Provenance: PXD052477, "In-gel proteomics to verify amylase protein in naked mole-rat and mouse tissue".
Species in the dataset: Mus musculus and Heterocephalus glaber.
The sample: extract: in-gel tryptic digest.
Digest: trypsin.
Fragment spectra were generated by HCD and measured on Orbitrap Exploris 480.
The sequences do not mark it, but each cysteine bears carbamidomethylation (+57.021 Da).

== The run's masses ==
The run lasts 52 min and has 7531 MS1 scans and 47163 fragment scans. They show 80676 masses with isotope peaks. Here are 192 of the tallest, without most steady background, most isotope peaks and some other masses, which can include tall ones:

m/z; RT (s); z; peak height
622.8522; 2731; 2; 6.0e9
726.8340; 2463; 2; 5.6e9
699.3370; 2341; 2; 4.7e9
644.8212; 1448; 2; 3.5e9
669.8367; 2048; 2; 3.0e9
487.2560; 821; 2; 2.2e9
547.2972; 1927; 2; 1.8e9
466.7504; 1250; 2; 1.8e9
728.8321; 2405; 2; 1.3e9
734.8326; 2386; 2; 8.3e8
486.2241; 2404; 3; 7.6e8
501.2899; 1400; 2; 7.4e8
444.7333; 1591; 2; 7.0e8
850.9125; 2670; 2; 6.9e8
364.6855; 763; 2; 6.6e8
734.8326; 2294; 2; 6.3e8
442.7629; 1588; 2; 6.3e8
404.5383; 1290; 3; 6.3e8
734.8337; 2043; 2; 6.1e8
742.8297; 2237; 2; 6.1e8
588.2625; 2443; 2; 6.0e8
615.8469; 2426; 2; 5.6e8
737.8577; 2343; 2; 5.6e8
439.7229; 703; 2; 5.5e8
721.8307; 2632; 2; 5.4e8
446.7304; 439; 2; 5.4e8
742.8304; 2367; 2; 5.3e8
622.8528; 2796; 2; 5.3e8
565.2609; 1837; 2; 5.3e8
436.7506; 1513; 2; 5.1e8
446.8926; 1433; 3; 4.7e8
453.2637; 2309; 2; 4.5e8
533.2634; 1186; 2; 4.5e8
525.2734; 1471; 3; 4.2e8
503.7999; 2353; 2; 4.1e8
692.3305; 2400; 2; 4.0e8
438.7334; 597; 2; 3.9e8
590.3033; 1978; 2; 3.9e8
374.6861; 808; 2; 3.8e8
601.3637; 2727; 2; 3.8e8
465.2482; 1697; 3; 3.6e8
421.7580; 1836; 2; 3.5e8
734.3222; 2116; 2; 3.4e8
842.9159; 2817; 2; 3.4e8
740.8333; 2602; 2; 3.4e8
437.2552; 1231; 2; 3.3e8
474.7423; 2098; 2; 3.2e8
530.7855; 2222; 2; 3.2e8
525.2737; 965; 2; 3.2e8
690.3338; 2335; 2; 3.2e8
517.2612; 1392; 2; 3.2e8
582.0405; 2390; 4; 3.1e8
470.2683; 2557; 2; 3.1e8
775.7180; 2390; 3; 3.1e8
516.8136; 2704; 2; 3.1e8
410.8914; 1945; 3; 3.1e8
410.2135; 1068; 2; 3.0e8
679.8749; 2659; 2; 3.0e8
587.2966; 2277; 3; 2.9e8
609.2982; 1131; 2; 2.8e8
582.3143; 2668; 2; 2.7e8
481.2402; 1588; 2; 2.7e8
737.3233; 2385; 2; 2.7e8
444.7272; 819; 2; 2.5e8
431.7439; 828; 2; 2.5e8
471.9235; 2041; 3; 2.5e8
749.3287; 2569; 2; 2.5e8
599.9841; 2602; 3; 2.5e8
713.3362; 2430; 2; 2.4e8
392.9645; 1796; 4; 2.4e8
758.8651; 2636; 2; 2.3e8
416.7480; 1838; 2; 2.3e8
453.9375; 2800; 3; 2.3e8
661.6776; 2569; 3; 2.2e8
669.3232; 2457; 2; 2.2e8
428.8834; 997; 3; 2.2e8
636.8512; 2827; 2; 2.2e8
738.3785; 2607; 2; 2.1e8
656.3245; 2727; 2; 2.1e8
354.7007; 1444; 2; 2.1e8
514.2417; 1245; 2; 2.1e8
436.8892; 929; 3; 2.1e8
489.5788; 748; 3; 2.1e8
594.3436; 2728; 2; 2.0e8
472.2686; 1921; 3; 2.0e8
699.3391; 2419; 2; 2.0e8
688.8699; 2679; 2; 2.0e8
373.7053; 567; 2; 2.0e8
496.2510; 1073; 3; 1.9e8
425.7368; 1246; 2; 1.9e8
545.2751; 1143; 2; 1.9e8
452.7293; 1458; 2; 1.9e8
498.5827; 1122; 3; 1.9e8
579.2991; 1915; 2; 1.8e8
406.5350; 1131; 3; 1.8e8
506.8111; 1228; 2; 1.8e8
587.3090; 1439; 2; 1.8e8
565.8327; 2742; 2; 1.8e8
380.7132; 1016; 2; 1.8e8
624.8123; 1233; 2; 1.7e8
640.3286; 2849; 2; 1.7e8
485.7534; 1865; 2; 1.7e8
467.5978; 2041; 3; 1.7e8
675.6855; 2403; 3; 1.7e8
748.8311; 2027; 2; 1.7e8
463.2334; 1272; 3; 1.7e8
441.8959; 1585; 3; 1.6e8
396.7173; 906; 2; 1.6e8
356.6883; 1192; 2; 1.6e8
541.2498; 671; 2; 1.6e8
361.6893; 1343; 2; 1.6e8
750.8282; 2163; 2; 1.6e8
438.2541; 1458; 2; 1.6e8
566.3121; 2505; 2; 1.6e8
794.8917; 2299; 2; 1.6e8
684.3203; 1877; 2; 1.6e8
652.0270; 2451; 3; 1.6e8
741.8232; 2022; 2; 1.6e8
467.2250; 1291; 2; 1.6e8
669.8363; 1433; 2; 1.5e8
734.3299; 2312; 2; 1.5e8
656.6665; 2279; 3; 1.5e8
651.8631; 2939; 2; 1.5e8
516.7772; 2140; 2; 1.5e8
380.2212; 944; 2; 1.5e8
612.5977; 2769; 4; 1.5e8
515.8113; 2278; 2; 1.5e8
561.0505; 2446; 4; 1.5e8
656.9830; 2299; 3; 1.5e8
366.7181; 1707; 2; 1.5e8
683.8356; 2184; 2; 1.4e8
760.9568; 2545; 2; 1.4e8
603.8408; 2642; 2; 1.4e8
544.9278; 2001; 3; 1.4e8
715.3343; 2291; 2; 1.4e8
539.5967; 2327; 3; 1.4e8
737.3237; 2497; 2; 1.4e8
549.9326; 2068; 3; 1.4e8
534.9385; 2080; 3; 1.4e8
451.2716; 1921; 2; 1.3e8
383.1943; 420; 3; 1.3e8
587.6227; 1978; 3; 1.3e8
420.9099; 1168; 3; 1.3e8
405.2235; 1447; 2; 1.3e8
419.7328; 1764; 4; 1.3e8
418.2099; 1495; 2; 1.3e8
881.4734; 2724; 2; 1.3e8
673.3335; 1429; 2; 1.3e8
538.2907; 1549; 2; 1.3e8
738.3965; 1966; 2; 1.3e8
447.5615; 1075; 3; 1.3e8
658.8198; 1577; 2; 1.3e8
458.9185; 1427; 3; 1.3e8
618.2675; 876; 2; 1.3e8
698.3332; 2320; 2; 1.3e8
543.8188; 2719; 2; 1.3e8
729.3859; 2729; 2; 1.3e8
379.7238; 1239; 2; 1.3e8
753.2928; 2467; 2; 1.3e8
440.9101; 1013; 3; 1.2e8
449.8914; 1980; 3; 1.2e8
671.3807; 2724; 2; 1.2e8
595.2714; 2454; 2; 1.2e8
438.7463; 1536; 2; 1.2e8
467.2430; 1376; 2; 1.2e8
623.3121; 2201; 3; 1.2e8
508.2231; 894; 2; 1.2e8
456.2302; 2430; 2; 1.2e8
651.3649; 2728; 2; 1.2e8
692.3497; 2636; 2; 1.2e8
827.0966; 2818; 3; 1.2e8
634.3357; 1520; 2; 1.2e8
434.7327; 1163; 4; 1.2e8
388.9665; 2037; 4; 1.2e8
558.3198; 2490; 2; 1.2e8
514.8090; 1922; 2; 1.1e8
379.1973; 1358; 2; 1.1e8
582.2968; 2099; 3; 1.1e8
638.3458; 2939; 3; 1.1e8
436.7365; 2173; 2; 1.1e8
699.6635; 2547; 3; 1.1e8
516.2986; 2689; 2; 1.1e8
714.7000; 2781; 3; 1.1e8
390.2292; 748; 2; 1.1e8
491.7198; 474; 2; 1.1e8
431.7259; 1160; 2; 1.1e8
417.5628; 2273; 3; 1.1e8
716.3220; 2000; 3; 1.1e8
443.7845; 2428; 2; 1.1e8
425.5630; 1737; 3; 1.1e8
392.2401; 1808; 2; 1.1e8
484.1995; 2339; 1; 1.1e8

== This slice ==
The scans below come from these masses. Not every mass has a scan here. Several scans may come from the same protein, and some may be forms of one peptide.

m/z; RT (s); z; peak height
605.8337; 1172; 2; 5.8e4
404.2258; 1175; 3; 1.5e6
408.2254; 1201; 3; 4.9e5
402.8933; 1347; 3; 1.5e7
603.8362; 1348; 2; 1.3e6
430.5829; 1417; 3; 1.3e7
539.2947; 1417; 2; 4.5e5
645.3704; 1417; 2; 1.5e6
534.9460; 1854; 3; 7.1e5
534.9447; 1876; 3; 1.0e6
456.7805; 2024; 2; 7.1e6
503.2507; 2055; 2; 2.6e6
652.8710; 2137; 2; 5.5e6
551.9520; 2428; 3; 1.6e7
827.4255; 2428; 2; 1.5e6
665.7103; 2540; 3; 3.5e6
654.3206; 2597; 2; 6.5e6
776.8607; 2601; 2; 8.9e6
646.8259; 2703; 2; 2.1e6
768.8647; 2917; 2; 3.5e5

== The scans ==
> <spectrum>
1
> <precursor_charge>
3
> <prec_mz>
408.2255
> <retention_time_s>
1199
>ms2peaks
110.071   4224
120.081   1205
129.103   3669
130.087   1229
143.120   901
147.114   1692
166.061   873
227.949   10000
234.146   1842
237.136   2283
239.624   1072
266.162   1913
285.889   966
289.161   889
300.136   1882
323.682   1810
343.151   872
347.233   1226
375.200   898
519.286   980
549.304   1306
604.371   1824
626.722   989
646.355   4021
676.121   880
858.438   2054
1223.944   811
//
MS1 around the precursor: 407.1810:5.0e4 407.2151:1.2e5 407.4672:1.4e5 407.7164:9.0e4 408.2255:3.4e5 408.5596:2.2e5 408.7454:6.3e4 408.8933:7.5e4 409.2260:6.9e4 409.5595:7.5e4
Best hit: VHKPDPW[Oxidation]LSK
Probability correct: 75%
Fragment ions:
* 110.071 = Imm-H
* 129.103 = y(1)-H2O
* 130.087 = y(1)-NH3
* 147.114 = y(1)
* 234.146 = y(2)
* 237.136 = b(2)
* 266.162 = int HK
* 289.161 = b(5)(2+)
* 300.136 = int PW[Oxidation]
* 323.682 = y(5)(2+)
* 347.233 = y(3)
* 549.304 = y(4)
* 646.355 = y(5)
* 858.438 = y(7)

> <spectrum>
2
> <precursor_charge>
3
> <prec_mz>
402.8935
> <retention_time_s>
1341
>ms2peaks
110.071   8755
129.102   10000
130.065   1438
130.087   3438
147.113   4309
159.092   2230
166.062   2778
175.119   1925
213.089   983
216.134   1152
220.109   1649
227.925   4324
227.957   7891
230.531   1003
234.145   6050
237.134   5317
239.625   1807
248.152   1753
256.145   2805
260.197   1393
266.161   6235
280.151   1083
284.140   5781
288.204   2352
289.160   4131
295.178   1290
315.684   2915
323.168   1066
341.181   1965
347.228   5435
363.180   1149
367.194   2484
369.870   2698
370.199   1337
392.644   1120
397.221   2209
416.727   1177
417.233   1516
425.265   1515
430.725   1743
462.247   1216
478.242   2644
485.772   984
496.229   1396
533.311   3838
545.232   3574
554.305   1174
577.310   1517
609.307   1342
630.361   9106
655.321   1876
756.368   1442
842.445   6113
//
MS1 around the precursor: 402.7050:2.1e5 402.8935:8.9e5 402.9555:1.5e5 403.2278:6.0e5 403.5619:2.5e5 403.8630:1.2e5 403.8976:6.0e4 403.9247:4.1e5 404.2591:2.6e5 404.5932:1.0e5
Best hit: VHKPDPWLSK
Probability correct: 99%
Fragment ions:
* 110.071 = Imm-H
* 129.102 = y(1)-H2O
* 130.087 = y(1)-NH3
* 147.113 = y(1)
* 159.092 = Imm-W
* 213.089 = int PD
* 216.134 = y(2)-H2O
* 234.145 = y(2)
* 237.134 = b(2)
* 256.145 = int PW-CO
* 266.161 = int HK
* 280.151 = b(5)-H2O(2+)
* 284.140 = int PW
* 289.160 = b(5)(2+)
* 315.684 = y(5)(2+)
* 341.181 = int KPD
* 347.228 = y(3)
* 369.870 = y(9)(3+)
* 397.221 = parent-NH3(3+)
* 430.725 = b(7)(2+)
* 478.242 = int HKPD
* 485.772 = y(8)(2+)
* 533.311 = y(4)
* 554.305 = y(9)(2+)
* 577.310 = b(5)
* 609.307 = int PDPWL
* 630.361 = y(5)
* 842.445 = y(7)

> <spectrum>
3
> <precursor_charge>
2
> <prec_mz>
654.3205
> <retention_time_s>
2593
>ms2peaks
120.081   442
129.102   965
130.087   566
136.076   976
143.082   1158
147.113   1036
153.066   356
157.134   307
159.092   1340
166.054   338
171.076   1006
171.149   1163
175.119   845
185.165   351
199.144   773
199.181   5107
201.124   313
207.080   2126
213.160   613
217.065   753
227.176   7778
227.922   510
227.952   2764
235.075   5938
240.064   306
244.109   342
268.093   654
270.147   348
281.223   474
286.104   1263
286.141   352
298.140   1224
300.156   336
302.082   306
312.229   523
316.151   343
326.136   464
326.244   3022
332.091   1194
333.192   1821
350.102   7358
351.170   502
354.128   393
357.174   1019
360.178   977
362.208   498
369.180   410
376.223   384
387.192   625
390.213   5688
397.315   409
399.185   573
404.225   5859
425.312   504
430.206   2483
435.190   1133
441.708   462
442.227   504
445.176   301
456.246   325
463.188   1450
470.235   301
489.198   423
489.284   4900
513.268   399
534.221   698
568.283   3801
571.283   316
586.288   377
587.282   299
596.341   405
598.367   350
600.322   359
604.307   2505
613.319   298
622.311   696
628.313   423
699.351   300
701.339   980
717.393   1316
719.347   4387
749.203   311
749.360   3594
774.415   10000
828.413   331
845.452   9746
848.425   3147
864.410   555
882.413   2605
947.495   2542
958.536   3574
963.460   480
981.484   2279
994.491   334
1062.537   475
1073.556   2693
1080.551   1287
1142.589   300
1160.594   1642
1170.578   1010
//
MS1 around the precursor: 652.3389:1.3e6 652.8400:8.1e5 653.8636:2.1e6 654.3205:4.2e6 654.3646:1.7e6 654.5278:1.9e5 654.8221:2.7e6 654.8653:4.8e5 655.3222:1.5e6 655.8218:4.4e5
Best hit: M[Oxidation]SDLAGLDVGWK
Probability correct: 99%
Fragment ions:
* 129.102 = y(1)-H2O
* 130.087 = y(1)-NH3
* 147.113 = y(1)
* 159.092 = Imm-W
* 171.076 = b(2)-CH4SO
* 207.080 = a(2)
* 217.065 = b(2)-H2O
* 235.075 = b(2)
* 244.109 = int GW
* 286.104 = b(3)-CH4SO
* 286.141 = int GLD
* 298.140 = int SDL-H2O
* 300.156 = int DLA
* 316.151 = int SDL
* 332.091 = b(3)-H2O
* 333.192 = y(2)
* 350.102 = b(3)
* 357.174 = int DLAG
* 390.213 = y(3)
* 399.185 = b(4)-CH4SO
* 435.190 = a(4)
* 445.176 = b(4)-H2O
* 463.188 = b(4)
* 489.284 = y(4)
* 534.221 = b(5)
* 587.282 = y(5)-NH3
* 604.307 = y(5)
* 717.393 = y(6)
* 774.415 = y(7)
* 845.452 = y(8)
* 958.536 = y(9)
* 1073.556 = y(10)
* 1142.589 = y(11)-H2O
* 1160.594 = y(11)

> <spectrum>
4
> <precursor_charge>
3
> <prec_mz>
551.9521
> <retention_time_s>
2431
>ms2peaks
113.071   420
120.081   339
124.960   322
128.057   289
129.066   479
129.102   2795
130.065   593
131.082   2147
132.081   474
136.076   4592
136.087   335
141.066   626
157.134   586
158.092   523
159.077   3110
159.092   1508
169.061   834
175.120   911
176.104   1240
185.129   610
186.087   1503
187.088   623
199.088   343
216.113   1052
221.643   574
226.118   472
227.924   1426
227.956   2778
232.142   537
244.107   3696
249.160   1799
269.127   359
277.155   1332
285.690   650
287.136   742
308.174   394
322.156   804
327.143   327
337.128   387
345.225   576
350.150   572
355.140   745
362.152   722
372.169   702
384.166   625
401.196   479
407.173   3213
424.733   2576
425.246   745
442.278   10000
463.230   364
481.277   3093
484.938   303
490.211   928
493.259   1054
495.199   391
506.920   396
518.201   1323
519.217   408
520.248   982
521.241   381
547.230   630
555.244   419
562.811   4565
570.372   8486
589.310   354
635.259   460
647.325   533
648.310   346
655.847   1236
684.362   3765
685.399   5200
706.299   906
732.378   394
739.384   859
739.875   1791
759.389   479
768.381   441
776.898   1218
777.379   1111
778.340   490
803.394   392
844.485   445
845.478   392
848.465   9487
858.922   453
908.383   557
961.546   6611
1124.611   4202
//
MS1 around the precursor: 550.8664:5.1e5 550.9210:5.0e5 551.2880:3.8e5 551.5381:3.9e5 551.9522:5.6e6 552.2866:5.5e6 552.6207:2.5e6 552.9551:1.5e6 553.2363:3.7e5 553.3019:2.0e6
Best hit: TGQGWYLYDKPLGR
Probability correct: 99%
Fragment ions:
* 131.082 = a(2)
* 136.076 = Imm-Y
* 141.066 = b(2)-H2O
* 158.092 = y(1)-NH3
* 159.077 = b(2)
* 159.092 = Imm-W
* 175.120 = y(1)
* 186.087 = int GQ
* 216.113 = int GW-CO
* 221.643 = y(4)(2+)
* 232.142 = y(2)
* 244.107 = int GW
* 249.160 = int YL-CO
* 269.127 = b(3)-H2O
* 277.155 = int YL
* 285.690 = y(5)(2+)
* 287.136 = b(3)
* 322.156 = int WY-CO
* 345.225 = y(3)
* 350.150 = int WY
* 372.169 = int QGW
* 407.173 = int GWY
* 424.733 = y(7)(2+)
* 442.278 = y(4)
* 481.277 = y(8)(2+)
* 555.244 = int YLYD
* 562.811 = y(9)(2+)
* 570.372 = y(5)
* 655.847 = y(10)(2+)
* 684.362 = y(11)(2+)
* 685.399 = y(6)
* 739.384 = y(12)-H2O(2+)
* 739.875 = y(12)-NH3(2+)
* 768.381 = y(13)-NH3(2+)
* 776.898 = y(13)(2+)
* 848.465 = y(7)
* 961.546 = y(8)
* 1124.611 = y(9)

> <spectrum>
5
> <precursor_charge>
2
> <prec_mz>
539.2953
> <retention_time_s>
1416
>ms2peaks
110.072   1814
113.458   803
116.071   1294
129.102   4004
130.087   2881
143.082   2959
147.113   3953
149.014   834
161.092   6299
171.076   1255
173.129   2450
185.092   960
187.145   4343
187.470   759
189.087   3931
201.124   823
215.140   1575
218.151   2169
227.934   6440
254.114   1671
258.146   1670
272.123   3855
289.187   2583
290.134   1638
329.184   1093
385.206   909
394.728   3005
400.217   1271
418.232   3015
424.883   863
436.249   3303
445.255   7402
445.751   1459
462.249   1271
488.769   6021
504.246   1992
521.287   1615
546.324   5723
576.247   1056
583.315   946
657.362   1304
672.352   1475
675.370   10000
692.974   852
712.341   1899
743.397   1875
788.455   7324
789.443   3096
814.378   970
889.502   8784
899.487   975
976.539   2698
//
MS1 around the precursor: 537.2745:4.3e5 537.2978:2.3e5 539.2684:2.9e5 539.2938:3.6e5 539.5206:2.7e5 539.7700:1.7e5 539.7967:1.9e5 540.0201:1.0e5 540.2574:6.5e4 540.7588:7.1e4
Best hit: TSTLEKEAAK
Probability correct: 99%
Fragment ions:
* 129.102 = y(1)-H2O
* 130.087 = y(1)-NH3
* 143.082 = int AA
* 147.113 = y(1)
* 161.092 = a(2)
* 171.076 = b(2)-H2O
* 187.145 = int TL-CO
* 189.087 = b(2)
* 201.124 = y(2)-NH3
* 215.140 = int TL
* 218.151 = y(2)
* 258.146 = int EK
* 272.123 = b(3)-H2O
* 289.187 = y(3)
* 290.134 = b(3)
* 329.184 = y(6)-H2O(2+)
* 385.206 = b(4)-H2O
* 394.728 = y(7)(2+)
* 400.217 = y(4)-H2O
* 418.232 = y(4)
* 436.249 = y(8)-H2O(2+)
* 445.255 = y(8)(2+)
* 488.769 = y(9)(2+)
* 546.324 = y(5)
* 657.362 = y(6)-H2O
* 675.370 = y(6)
* 788.455 = y(7)
* 889.502 = y(8)
* 976.539 = y(9)

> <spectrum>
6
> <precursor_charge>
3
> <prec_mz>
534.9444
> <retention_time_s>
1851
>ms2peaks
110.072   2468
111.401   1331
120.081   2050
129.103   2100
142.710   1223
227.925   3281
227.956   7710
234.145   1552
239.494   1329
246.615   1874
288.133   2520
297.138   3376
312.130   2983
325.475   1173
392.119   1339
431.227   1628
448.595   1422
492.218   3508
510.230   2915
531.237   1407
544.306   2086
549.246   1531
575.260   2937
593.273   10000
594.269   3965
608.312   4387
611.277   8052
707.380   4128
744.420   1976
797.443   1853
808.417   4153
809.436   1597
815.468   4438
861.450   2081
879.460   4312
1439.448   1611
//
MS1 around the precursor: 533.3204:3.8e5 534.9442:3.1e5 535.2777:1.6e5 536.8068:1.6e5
Best hit: HSSPTTIATVM[Oxidation]NLSK
Probability correct: 99%
Fragment ions:
* 110.072 = Imm-H
* 129.103 = y(1)-H2O
* 234.145 = y(2)
* 246.615 = b(5)-H2O(2+)
* 297.138 = b(6)-H2O(2+)
* 312.130 = b(3)
* 431.227 = y(8)-H2O(2+)
* 492.218 = b(5)-H2O
* 510.230 = b(5)
* 544.306 = y(5)-CH4SO
* 593.273 = b(6)-H2O
* 608.312 = y(5)
* 611.277 = b(6)
* 707.380 = y(6)
* 744.420 = y(7)-CH4SO
* 808.417 = y(7)
* 861.450 = y(8)-H2O
* 879.460 = y(8)

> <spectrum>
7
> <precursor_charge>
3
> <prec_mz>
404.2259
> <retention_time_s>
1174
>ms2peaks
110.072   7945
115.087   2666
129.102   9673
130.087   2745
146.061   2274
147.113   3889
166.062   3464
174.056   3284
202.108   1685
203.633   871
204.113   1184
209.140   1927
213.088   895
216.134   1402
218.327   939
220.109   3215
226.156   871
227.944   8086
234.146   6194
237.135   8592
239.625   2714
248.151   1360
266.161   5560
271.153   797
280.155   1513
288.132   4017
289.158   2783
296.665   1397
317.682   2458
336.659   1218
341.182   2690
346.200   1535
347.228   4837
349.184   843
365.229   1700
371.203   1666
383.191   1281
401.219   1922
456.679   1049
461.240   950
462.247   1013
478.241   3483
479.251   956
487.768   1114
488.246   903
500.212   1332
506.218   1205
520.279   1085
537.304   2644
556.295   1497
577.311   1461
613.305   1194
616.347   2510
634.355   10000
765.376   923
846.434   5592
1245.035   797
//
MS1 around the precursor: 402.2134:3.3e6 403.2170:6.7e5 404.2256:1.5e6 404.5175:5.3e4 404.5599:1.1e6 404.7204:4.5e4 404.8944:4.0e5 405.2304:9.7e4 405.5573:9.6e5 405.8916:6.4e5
Relative to scan 2, this peptide measures about 4.00 Da heavier. Recurring here: that scan's b(2), b(5), b(5)(2+), y(1), y(2) and y(3). Moved by the same mass, divided by the ion's charge: scan 2's y(4) to 537.304, y(5) to 634.355, y(5)(2+) to 317.682, y(7) to 846.434, y(8)(2+) to 487.768.
Best hit: VHKPDPW[Trp->Kynurenin]LSK
Probability correct: 90%
Fragment ions:
* 110.072 = Imm-H
* 129.102 = y(1)-H2O
* 130.087 = y(1)-NH3
* 147.113 = y(1)
* 209.140 = a(2)
* 213.088 = int PD
* 216.134 = y(2)-H2O
* 226.156 = int KP
* 234.146 = y(2)
* 237.135 = b(2)
* 266.161 = int HK
* 280.155 = b(5)-H2O(2+)
* 288.132 = int PW[Trp->Kynurenin]
* 289.158 = b(5)(2+)
* 317.682 = y(5)(2+)
* 341.182 = int KPD
* 347.228 = y(3)
* 365.229 = b(3)
* 371.203 = y(9)(3+)
* 401.219 = int PW[Trp->Kynurenin]L
* 478.241 = int HKPD
* 479.251 = y(8)-NH3(2+)
* 487.768 = y(8)(2+)
* 488.246 = int PW[Trp->Kynurenin]LS
* 500.212 = int PDPW[Trp->Kynurenin]
* 520.279 = y(4)-NH3
* 537.304 = y(4)
* 556.295 = y(9)(2+)
* 577.311 = b(5)
* 616.347 = y(5)-H2O
* 634.355 = y(5)
* 846.434 = y(7)

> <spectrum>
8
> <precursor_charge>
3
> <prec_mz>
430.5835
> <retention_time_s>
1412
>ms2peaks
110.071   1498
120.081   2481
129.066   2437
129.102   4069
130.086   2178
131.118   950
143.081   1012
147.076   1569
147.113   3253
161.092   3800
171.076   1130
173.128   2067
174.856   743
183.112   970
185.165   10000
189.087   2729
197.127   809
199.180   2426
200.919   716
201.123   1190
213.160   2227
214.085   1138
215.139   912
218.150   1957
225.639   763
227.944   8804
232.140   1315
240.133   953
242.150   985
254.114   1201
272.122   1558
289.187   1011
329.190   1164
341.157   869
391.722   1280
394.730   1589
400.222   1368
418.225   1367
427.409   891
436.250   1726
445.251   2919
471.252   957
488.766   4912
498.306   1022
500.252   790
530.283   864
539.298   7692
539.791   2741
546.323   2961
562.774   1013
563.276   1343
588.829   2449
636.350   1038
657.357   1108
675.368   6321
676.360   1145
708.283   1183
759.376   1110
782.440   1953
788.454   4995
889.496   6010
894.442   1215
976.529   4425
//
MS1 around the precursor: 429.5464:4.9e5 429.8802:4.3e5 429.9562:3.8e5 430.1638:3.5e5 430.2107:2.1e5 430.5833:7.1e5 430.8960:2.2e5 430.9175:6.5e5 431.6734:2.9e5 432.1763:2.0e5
Compared with scan 5, this peptide measures about 212.15 Da heavier. The two peak together, so the shorter may have broken off the longer in the ion source. Shared peaks include that scan's y(5), y(6), y(7), y(7)(2+), y(8), y(8)(2+), y(9) and y(9)(2+).
Best hit: IVTSTLEKEAAK
Probability correct: 99%
Fragment ions:
* 129.102 = y(1)-H2O
* 130.086 = y(1)-NH3
* 143.081 = int AA
* 147.113 = y(1)
* 161.092 = int TS-CO
* 171.076 = int TS-H2O
* 185.165 = a(2)
* 189.087 = int TS
* 197.127 = int TL-H2O
* 201.123 = y(2)-NH3
* 213.160 = b(2)
* 215.139 = int TL
* 218.150 = y(2)
* 254.114 = int EAA-H2O
* 272.122 = int EAA
* 289.187 = y(3)
* 394.730 = y(7)(2+)
* 400.222 = y(4)-H2O
* 418.225 = y(4)
* 436.250 = y(8)-H2O(2+)
* 445.251 = y(8)(2+)
* 488.766 = y(9)(2+)
* 530.283 = y(10)-H2O(2+)
* 539.298 = y(10)(2+)
* 546.323 = y(5)
* 588.829 = y(11)(2+)
* 657.357 = y(6)-H2O
* 675.368 = y(6)
* 788.454 = y(7)
* 889.496 = y(8)
* 976.529 = y(9)

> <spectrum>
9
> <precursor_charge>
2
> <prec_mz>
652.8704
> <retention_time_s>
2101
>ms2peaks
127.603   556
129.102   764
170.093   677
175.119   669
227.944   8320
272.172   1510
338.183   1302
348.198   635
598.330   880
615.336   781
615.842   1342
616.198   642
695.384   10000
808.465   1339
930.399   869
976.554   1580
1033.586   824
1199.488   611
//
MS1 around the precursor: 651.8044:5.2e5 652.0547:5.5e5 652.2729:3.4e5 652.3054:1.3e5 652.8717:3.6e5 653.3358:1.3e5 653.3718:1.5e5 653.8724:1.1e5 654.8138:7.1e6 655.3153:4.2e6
Best hit: GLTGPALPPGTPAR
Probability correct: 90%
Fragment ions:
* 175.119 = y(1)
* 348.198 = y(7)(2+)
* 598.330 = y(6)
* 615.842 = y(13)-NH3(2+)
* 695.384 = y(7)
* 808.465 = y(8)
* 976.554 = y(10)
* 1033.586 = y(11)

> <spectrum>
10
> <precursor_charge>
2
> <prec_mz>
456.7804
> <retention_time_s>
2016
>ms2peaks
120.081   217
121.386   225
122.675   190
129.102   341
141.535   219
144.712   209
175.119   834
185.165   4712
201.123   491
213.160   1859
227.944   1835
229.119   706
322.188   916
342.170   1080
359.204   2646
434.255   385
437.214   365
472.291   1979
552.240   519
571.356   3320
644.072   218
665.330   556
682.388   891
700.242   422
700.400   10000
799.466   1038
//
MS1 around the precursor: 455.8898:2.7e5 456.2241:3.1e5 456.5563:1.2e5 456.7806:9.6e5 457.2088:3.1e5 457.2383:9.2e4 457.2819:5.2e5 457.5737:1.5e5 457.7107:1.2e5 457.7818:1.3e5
Best hit: LVEVIPSR
Probability correct: 99%
Fragment ions:
* 175.119 = y(1)
* 185.165 = a(2)
* 201.123 = int VE-CO
* 213.160 = b(2)
* 229.119 = int VE
* 359.204 = y(3)
* 472.291 = y(4)
* 571.356 = y(5)
* 682.388 = y(6)-H2O
* 700.400 = y(6)
* 799.466 = y(7)

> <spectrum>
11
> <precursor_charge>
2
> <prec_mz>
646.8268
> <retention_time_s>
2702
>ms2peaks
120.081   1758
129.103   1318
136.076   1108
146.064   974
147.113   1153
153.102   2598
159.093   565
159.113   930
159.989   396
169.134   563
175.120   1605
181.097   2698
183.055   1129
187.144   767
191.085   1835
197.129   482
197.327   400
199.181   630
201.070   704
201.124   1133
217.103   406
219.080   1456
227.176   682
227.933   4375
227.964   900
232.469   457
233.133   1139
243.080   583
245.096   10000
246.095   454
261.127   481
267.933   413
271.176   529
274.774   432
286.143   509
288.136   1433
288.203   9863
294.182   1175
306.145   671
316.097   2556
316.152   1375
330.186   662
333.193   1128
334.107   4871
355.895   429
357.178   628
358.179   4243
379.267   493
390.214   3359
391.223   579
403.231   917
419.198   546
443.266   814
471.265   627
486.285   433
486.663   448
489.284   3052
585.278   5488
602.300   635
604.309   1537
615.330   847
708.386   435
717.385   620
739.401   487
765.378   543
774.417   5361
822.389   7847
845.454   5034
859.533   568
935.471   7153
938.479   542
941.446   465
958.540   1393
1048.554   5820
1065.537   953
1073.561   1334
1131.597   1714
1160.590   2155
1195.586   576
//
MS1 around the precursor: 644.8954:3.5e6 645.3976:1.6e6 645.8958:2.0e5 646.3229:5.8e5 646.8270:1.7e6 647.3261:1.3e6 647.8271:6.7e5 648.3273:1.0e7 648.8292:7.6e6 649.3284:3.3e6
Best hit: MSDLAGLDVGWK at M+1
Probability correct: 99%
Fragment ions:
* 129.103 = y(1)-H2O
* 147.113 = y(1)
* 159.093 = Imm-W
* 191.085 = a(2)
* 201.070 = b(2)-H2O
* 219.080 = b(2)
* 286.143 = int GLD
* 316.097 = b(3)-H2O
* 316.152 = int SDL
* 333.193 = y(2)
* 334.107 = b(3)
* 357.178 = int DLAG
* 390.214 = y(3)
* 471.265 = y(9)-NH3(2+)
* 489.284 = y(4)
* 604.309 = y(5)
* 717.385 = y(6)
* 774.417 = y(7)
* 845.454 = y(8)
* 941.446 = b(10)-H2O
* 958.540 = y(9)
* 1073.561 = y(10)
* 1160.590 = y(11)

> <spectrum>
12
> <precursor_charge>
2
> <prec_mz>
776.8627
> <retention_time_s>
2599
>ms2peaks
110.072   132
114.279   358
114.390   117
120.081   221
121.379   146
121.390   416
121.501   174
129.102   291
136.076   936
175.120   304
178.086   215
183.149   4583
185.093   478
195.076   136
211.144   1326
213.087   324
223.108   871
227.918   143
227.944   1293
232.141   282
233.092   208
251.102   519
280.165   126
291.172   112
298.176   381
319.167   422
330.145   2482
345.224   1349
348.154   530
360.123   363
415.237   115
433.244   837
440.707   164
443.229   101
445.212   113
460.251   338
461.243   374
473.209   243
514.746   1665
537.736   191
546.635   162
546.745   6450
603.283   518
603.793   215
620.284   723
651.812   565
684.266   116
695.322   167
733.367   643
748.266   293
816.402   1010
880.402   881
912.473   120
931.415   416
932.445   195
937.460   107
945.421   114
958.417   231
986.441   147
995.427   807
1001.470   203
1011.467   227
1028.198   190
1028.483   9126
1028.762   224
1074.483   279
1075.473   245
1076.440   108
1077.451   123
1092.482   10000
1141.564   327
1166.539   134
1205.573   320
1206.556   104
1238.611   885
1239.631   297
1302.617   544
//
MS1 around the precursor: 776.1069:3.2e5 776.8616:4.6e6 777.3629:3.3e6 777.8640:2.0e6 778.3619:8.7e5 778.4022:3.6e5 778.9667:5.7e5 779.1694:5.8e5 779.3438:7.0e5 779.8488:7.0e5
Best hit: YSPIPDM[Oxidation]LCDLGR
Probability correct: 99%
Fragment ions:
* 136.076 = Imm-Y
* 175.120 = y(1)
* 183.149 = int PI-CO
* 185.093 = int SP
* 211.144 = int PI
* 213.087 = int PD
* 223.108 = a(2)
* 232.141 = y(2)
* 233.092 = b(2)-H2O
* 251.102 = b(2)
* 280.165 = int SPI-H2O
* 298.176 = int SPI
* 330.145 = b(3)-H2O
* 345.224 = y(3)
* 348.154 = b(3)
* 360.123 = int PDM[Oxidation]
* 433.244 = a(4)
* 440.707 = y(7)(2+)
* 443.229 = b(4)-H2O
* 460.251 = y(4)
* 461.243 = b(4)
* 473.209 = int IPDM[Oxidation]
* 514.746 = y(9)-CH4SO(2+)
* 537.736 = y(9)-H2O(2+)
* 546.745 = y(9)(2+)
* 603.283 = y(10)(2+)
* 620.284 = y(5)
* 651.812 = y(11)(2+)
* 695.322 = y(12)(2+)
* 733.367 = y(6)
* 748.266 = int PDM[Oxidation]LCD
* 816.402 = y(7)-CH4SO
* 880.402 = y(7)
* 995.427 = y(8)
* 1028.483 = y(9)-CH4SO
* 1074.483 = y(9)-H2O
* 1075.473 = b(9)-H2O
* 1092.482 = y(9)
* 1141.564 = y(10)-CH4SO
* 1205.573 = y(10)
* 1302.617 = y(11)

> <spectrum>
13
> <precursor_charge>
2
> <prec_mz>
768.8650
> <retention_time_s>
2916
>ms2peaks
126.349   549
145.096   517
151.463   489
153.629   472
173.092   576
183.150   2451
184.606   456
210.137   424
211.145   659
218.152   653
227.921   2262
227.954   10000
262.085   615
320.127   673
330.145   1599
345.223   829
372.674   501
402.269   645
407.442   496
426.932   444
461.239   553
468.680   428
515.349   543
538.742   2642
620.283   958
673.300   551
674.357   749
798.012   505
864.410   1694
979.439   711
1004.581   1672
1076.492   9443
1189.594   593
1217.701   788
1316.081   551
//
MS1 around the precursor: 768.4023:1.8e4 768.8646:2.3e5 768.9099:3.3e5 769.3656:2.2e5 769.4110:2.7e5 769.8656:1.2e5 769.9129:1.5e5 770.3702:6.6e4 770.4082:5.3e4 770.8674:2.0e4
Against scan 12, the neutral mass is about 16.00 Da lighter. Recurring here: that scan's b(4), y(3) and y(5). Shifted by that mass, divided by the ion's charge: scan 12's y(7) to 864.410, y(8) to 979.439, y(9) to 1076.492, y(9)(2+) to 538.742.
Best hit: YSPIPDMLCDLGR
Probability correct: 90%
Fragment ions:
* 330.145 = b(3)-H2O
* 345.223 = y(3)
* 461.239 = b(4)
* 538.742 = y(9)(2+)
* 620.283 = y(5)
* 864.410 = y(7)
* 979.439 = y(8)
* 1076.492 = y(9)

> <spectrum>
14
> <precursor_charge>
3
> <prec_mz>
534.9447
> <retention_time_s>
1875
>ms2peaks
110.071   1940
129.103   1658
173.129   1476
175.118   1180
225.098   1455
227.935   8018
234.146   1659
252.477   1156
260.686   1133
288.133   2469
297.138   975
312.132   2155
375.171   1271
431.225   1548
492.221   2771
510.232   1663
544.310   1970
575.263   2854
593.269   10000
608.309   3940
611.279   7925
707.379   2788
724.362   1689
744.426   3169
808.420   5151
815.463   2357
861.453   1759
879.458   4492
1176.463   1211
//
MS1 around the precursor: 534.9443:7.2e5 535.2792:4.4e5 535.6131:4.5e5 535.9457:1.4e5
Same precursor as scan 6 and at about the same time. Recurring here: that scan's b(3), b(5), b(6), y(2), y(5), y(6), y(7) and y(8).
Best hit: HSSPTTIATVM[Oxidation]NLSK
Probability correct: 99%
Fragment ions:
* 110.071 = Imm-H
* 129.103 = y(1)-H2O
* 225.098 = b(2)
* 234.146 = y(2)
* 297.138 = b(6)-H2O(2+)
* 312.132 = b(3)
* 375.171 = int M[Oxidation]NL
* 431.225 = y(8)-H2O(2+)
* 492.221 = b(5)-H2O
* 510.232 = b(5)
* 544.310 = y(5)-CH4SO
* 593.269 = b(6)-H2O
* 608.309 = y(5)
* 611.279 = b(6)
* 707.379 = y(6)
* 724.362 = b(7)
* 744.426 = y(7)-CH4SO
* 808.420 = y(7)
* 815.463 = y(8)-CH4SO
* 861.453 = y(8)-H2O
* 879.458 = y(8)

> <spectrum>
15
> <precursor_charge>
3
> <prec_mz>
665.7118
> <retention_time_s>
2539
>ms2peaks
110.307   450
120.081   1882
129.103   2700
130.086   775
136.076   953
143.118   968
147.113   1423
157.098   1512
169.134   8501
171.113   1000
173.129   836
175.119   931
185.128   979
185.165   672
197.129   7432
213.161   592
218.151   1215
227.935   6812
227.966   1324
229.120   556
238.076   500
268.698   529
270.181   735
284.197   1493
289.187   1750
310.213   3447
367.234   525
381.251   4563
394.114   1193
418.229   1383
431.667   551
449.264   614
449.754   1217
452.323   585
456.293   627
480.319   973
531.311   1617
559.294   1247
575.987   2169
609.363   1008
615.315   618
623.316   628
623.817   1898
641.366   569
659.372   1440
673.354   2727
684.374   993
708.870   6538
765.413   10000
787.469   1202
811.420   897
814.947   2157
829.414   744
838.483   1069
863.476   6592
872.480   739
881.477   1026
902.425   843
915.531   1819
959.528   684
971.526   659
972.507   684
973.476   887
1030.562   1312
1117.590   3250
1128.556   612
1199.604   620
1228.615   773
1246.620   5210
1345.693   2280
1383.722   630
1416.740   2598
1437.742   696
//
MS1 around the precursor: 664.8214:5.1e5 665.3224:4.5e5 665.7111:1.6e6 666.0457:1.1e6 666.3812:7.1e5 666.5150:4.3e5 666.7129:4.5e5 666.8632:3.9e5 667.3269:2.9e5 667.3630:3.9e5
Best hit: VGIPVIAVESDQKQLEAAK
Probability correct: 99%
Fragment ions:
* 129.103 = a(2)
* 130.086 = y(1)-NH3
* 143.118 = int GI-CO
* 147.113 = y(1)
* 157.098 = b(2)
* 169.134 = int PV-CO
* 171.113 = int GI
* 185.128 = int IA
* 185.165 = int VI-CO
* 197.129 = int PV
* 213.161 = int VI
* 218.151 = y(2)
* 229.120 = int VE
* 270.181 = b(3)
* 284.197 = int VIA
* 289.187 = y(3)
* 310.213 = int IPV
* 367.234 = b(4)
* 381.251 = int PVIA
* 418.229 = y(4)
* 449.264 = y(8)-H2O(2+)
* 449.754 = y(8)-NH3(2+)
* 480.319 = int PVIAV
* 531.311 = y(5)
* 559.294 = y(10)(2+)
* 575.987 = y(16)(3+)
* 609.363 = int PVIAVE
* 615.315 = y(11)-NH3(2+)
* 623.817 = y(11)(2+)
* 641.366 = y(6)-H2O
* 659.372 = y(6)
* 673.354 = y(12)(2+)
* 708.870 = y(13)(2+)
* 765.413 = y(14)(2+)
* 787.469 = y(7)
* 814.947 = y(15)(2+)
* 863.476 = y(16)(2+)
* 915.531 = y(8)
* 1030.562 = y(9)
* 1117.590 = y(10)
* 1228.615 = y(11)-H2O
* 1246.620 = y(11)
* 1345.693 = y(12)
* 1416.740 = y(13)

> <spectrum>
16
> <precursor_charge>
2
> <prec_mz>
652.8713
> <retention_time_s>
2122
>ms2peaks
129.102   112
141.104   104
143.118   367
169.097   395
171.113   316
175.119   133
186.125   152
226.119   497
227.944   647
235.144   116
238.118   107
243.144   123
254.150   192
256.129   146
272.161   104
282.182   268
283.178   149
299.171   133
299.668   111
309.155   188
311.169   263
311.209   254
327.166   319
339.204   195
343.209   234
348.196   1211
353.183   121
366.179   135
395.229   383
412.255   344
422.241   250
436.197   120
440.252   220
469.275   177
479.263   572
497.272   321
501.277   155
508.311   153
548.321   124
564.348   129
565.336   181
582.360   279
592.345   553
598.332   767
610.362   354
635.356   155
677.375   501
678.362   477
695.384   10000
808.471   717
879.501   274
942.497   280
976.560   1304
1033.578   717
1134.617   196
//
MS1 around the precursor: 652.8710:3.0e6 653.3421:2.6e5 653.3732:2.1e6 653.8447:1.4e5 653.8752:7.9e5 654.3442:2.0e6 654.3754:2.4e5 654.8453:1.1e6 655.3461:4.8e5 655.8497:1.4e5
Same precursor as scan 9 and at about the same time. Recurring here: that scan's y(1), y(6), y(7), y(7)(2+), y(8), y(10) and y(11).
Best hit: GLTGPALPPGTPAR
Probability correct: 99%
Fragment ions:
* 141.104 = int PA-CO
* 143.118 = a(2)
* 169.097 = int PA
* 171.113 = b(2)
* 175.119 = y(1)
* 226.119 = int GPA
* 238.118 = int TGP-H2O
* 254.150 = b(3)-H2O
* 256.129 = int TGP
* 272.161 = b(3)
* 282.182 = int PAL
* 311.169 = b(4)-H2O
* 327.166 = int TGPA
* 339.204 = int GPAL
* 343.209 = y(3)
* 348.196 = y(7)(2+)
* 353.183 = int PPGT
* 440.252 = y(9)(2+)
* 469.275 = a(6)
* 479.263 = b(6)-H2O
* 497.272 = b(6)
* 501.277 = y(5)
* 582.360 = a(7)
* 592.345 = b(7)-H2O
* 598.332 = y(6)
* 610.362 = b(7)
* 677.375 = y(7)-H2O
* 678.362 = y(7)-NH3
* 695.384 = y(7)
* 808.471 = y(8)
* 879.501 = y(9)
* 976.560 = y(10)
* 1033.578 = y(11)
* 1134.617 = y(12)

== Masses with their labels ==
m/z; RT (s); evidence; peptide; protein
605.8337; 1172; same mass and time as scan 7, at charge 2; VHKPDPW[Trp->Kynurenin]LSK; EHHADH
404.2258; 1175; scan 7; VHKPDPW[Trp->Kynurenin]LSK; EHHADH
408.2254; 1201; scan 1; VHKPDPW[Oxidation]LSK (uncertain); EHHADH, if the peptide is right
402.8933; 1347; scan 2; VHKPDPWLSK; EHHADH
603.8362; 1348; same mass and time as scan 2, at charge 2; VHKPDPWLSK; EHHADH
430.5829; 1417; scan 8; IVTSTLEKEAAK; EHHADH
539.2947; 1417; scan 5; TSTLEKEAAK; EHHADH
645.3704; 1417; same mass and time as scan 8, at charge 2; IVTSTLEKEAAK; EHHADH
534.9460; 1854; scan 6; HSSPTTIATVM[Oxidation]NLSK; EHHADH
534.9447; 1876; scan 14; HSSPTTIATVM[Oxidation]NLSK; EHHADH
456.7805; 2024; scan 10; LVEVIPSR; EHHADH
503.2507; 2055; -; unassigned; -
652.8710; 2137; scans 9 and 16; GLTGPALPPGTPAR; EHHADH
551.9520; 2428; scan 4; TGQGWYLYDKPLGR; EHHADH
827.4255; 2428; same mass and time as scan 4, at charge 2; TGQGWYLYDKPLGR; EHHADH
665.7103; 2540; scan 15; VGIPVIAVESDQKQLEAAK; EHHADH
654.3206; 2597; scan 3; M[Oxidation]SDLAGLDVGWK; EHHADH
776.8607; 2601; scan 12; YSPIPDM[Oxidation]LCDLGR; EHHADH
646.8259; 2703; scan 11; MSDLAGLDVGWK at M+1; EHHADH
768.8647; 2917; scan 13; YSPIPDMLCDLGR; EHHADH

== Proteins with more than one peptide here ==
- Scans 2, 3, 4, 5, 6, 7, 8, 9, 10, 11, 12, 13, 14, 15 and 16: 10 peptides of Peroxisomal bifunctional enzyme (EHHADH, A0A0P6JVW9, Heterocephalus glaber). These scans cover residues 319-337, 339-350, 443-465, 522-533, 539-552, 559-571 and 576-599 of its 724 residues. Scan 1 may belong here too.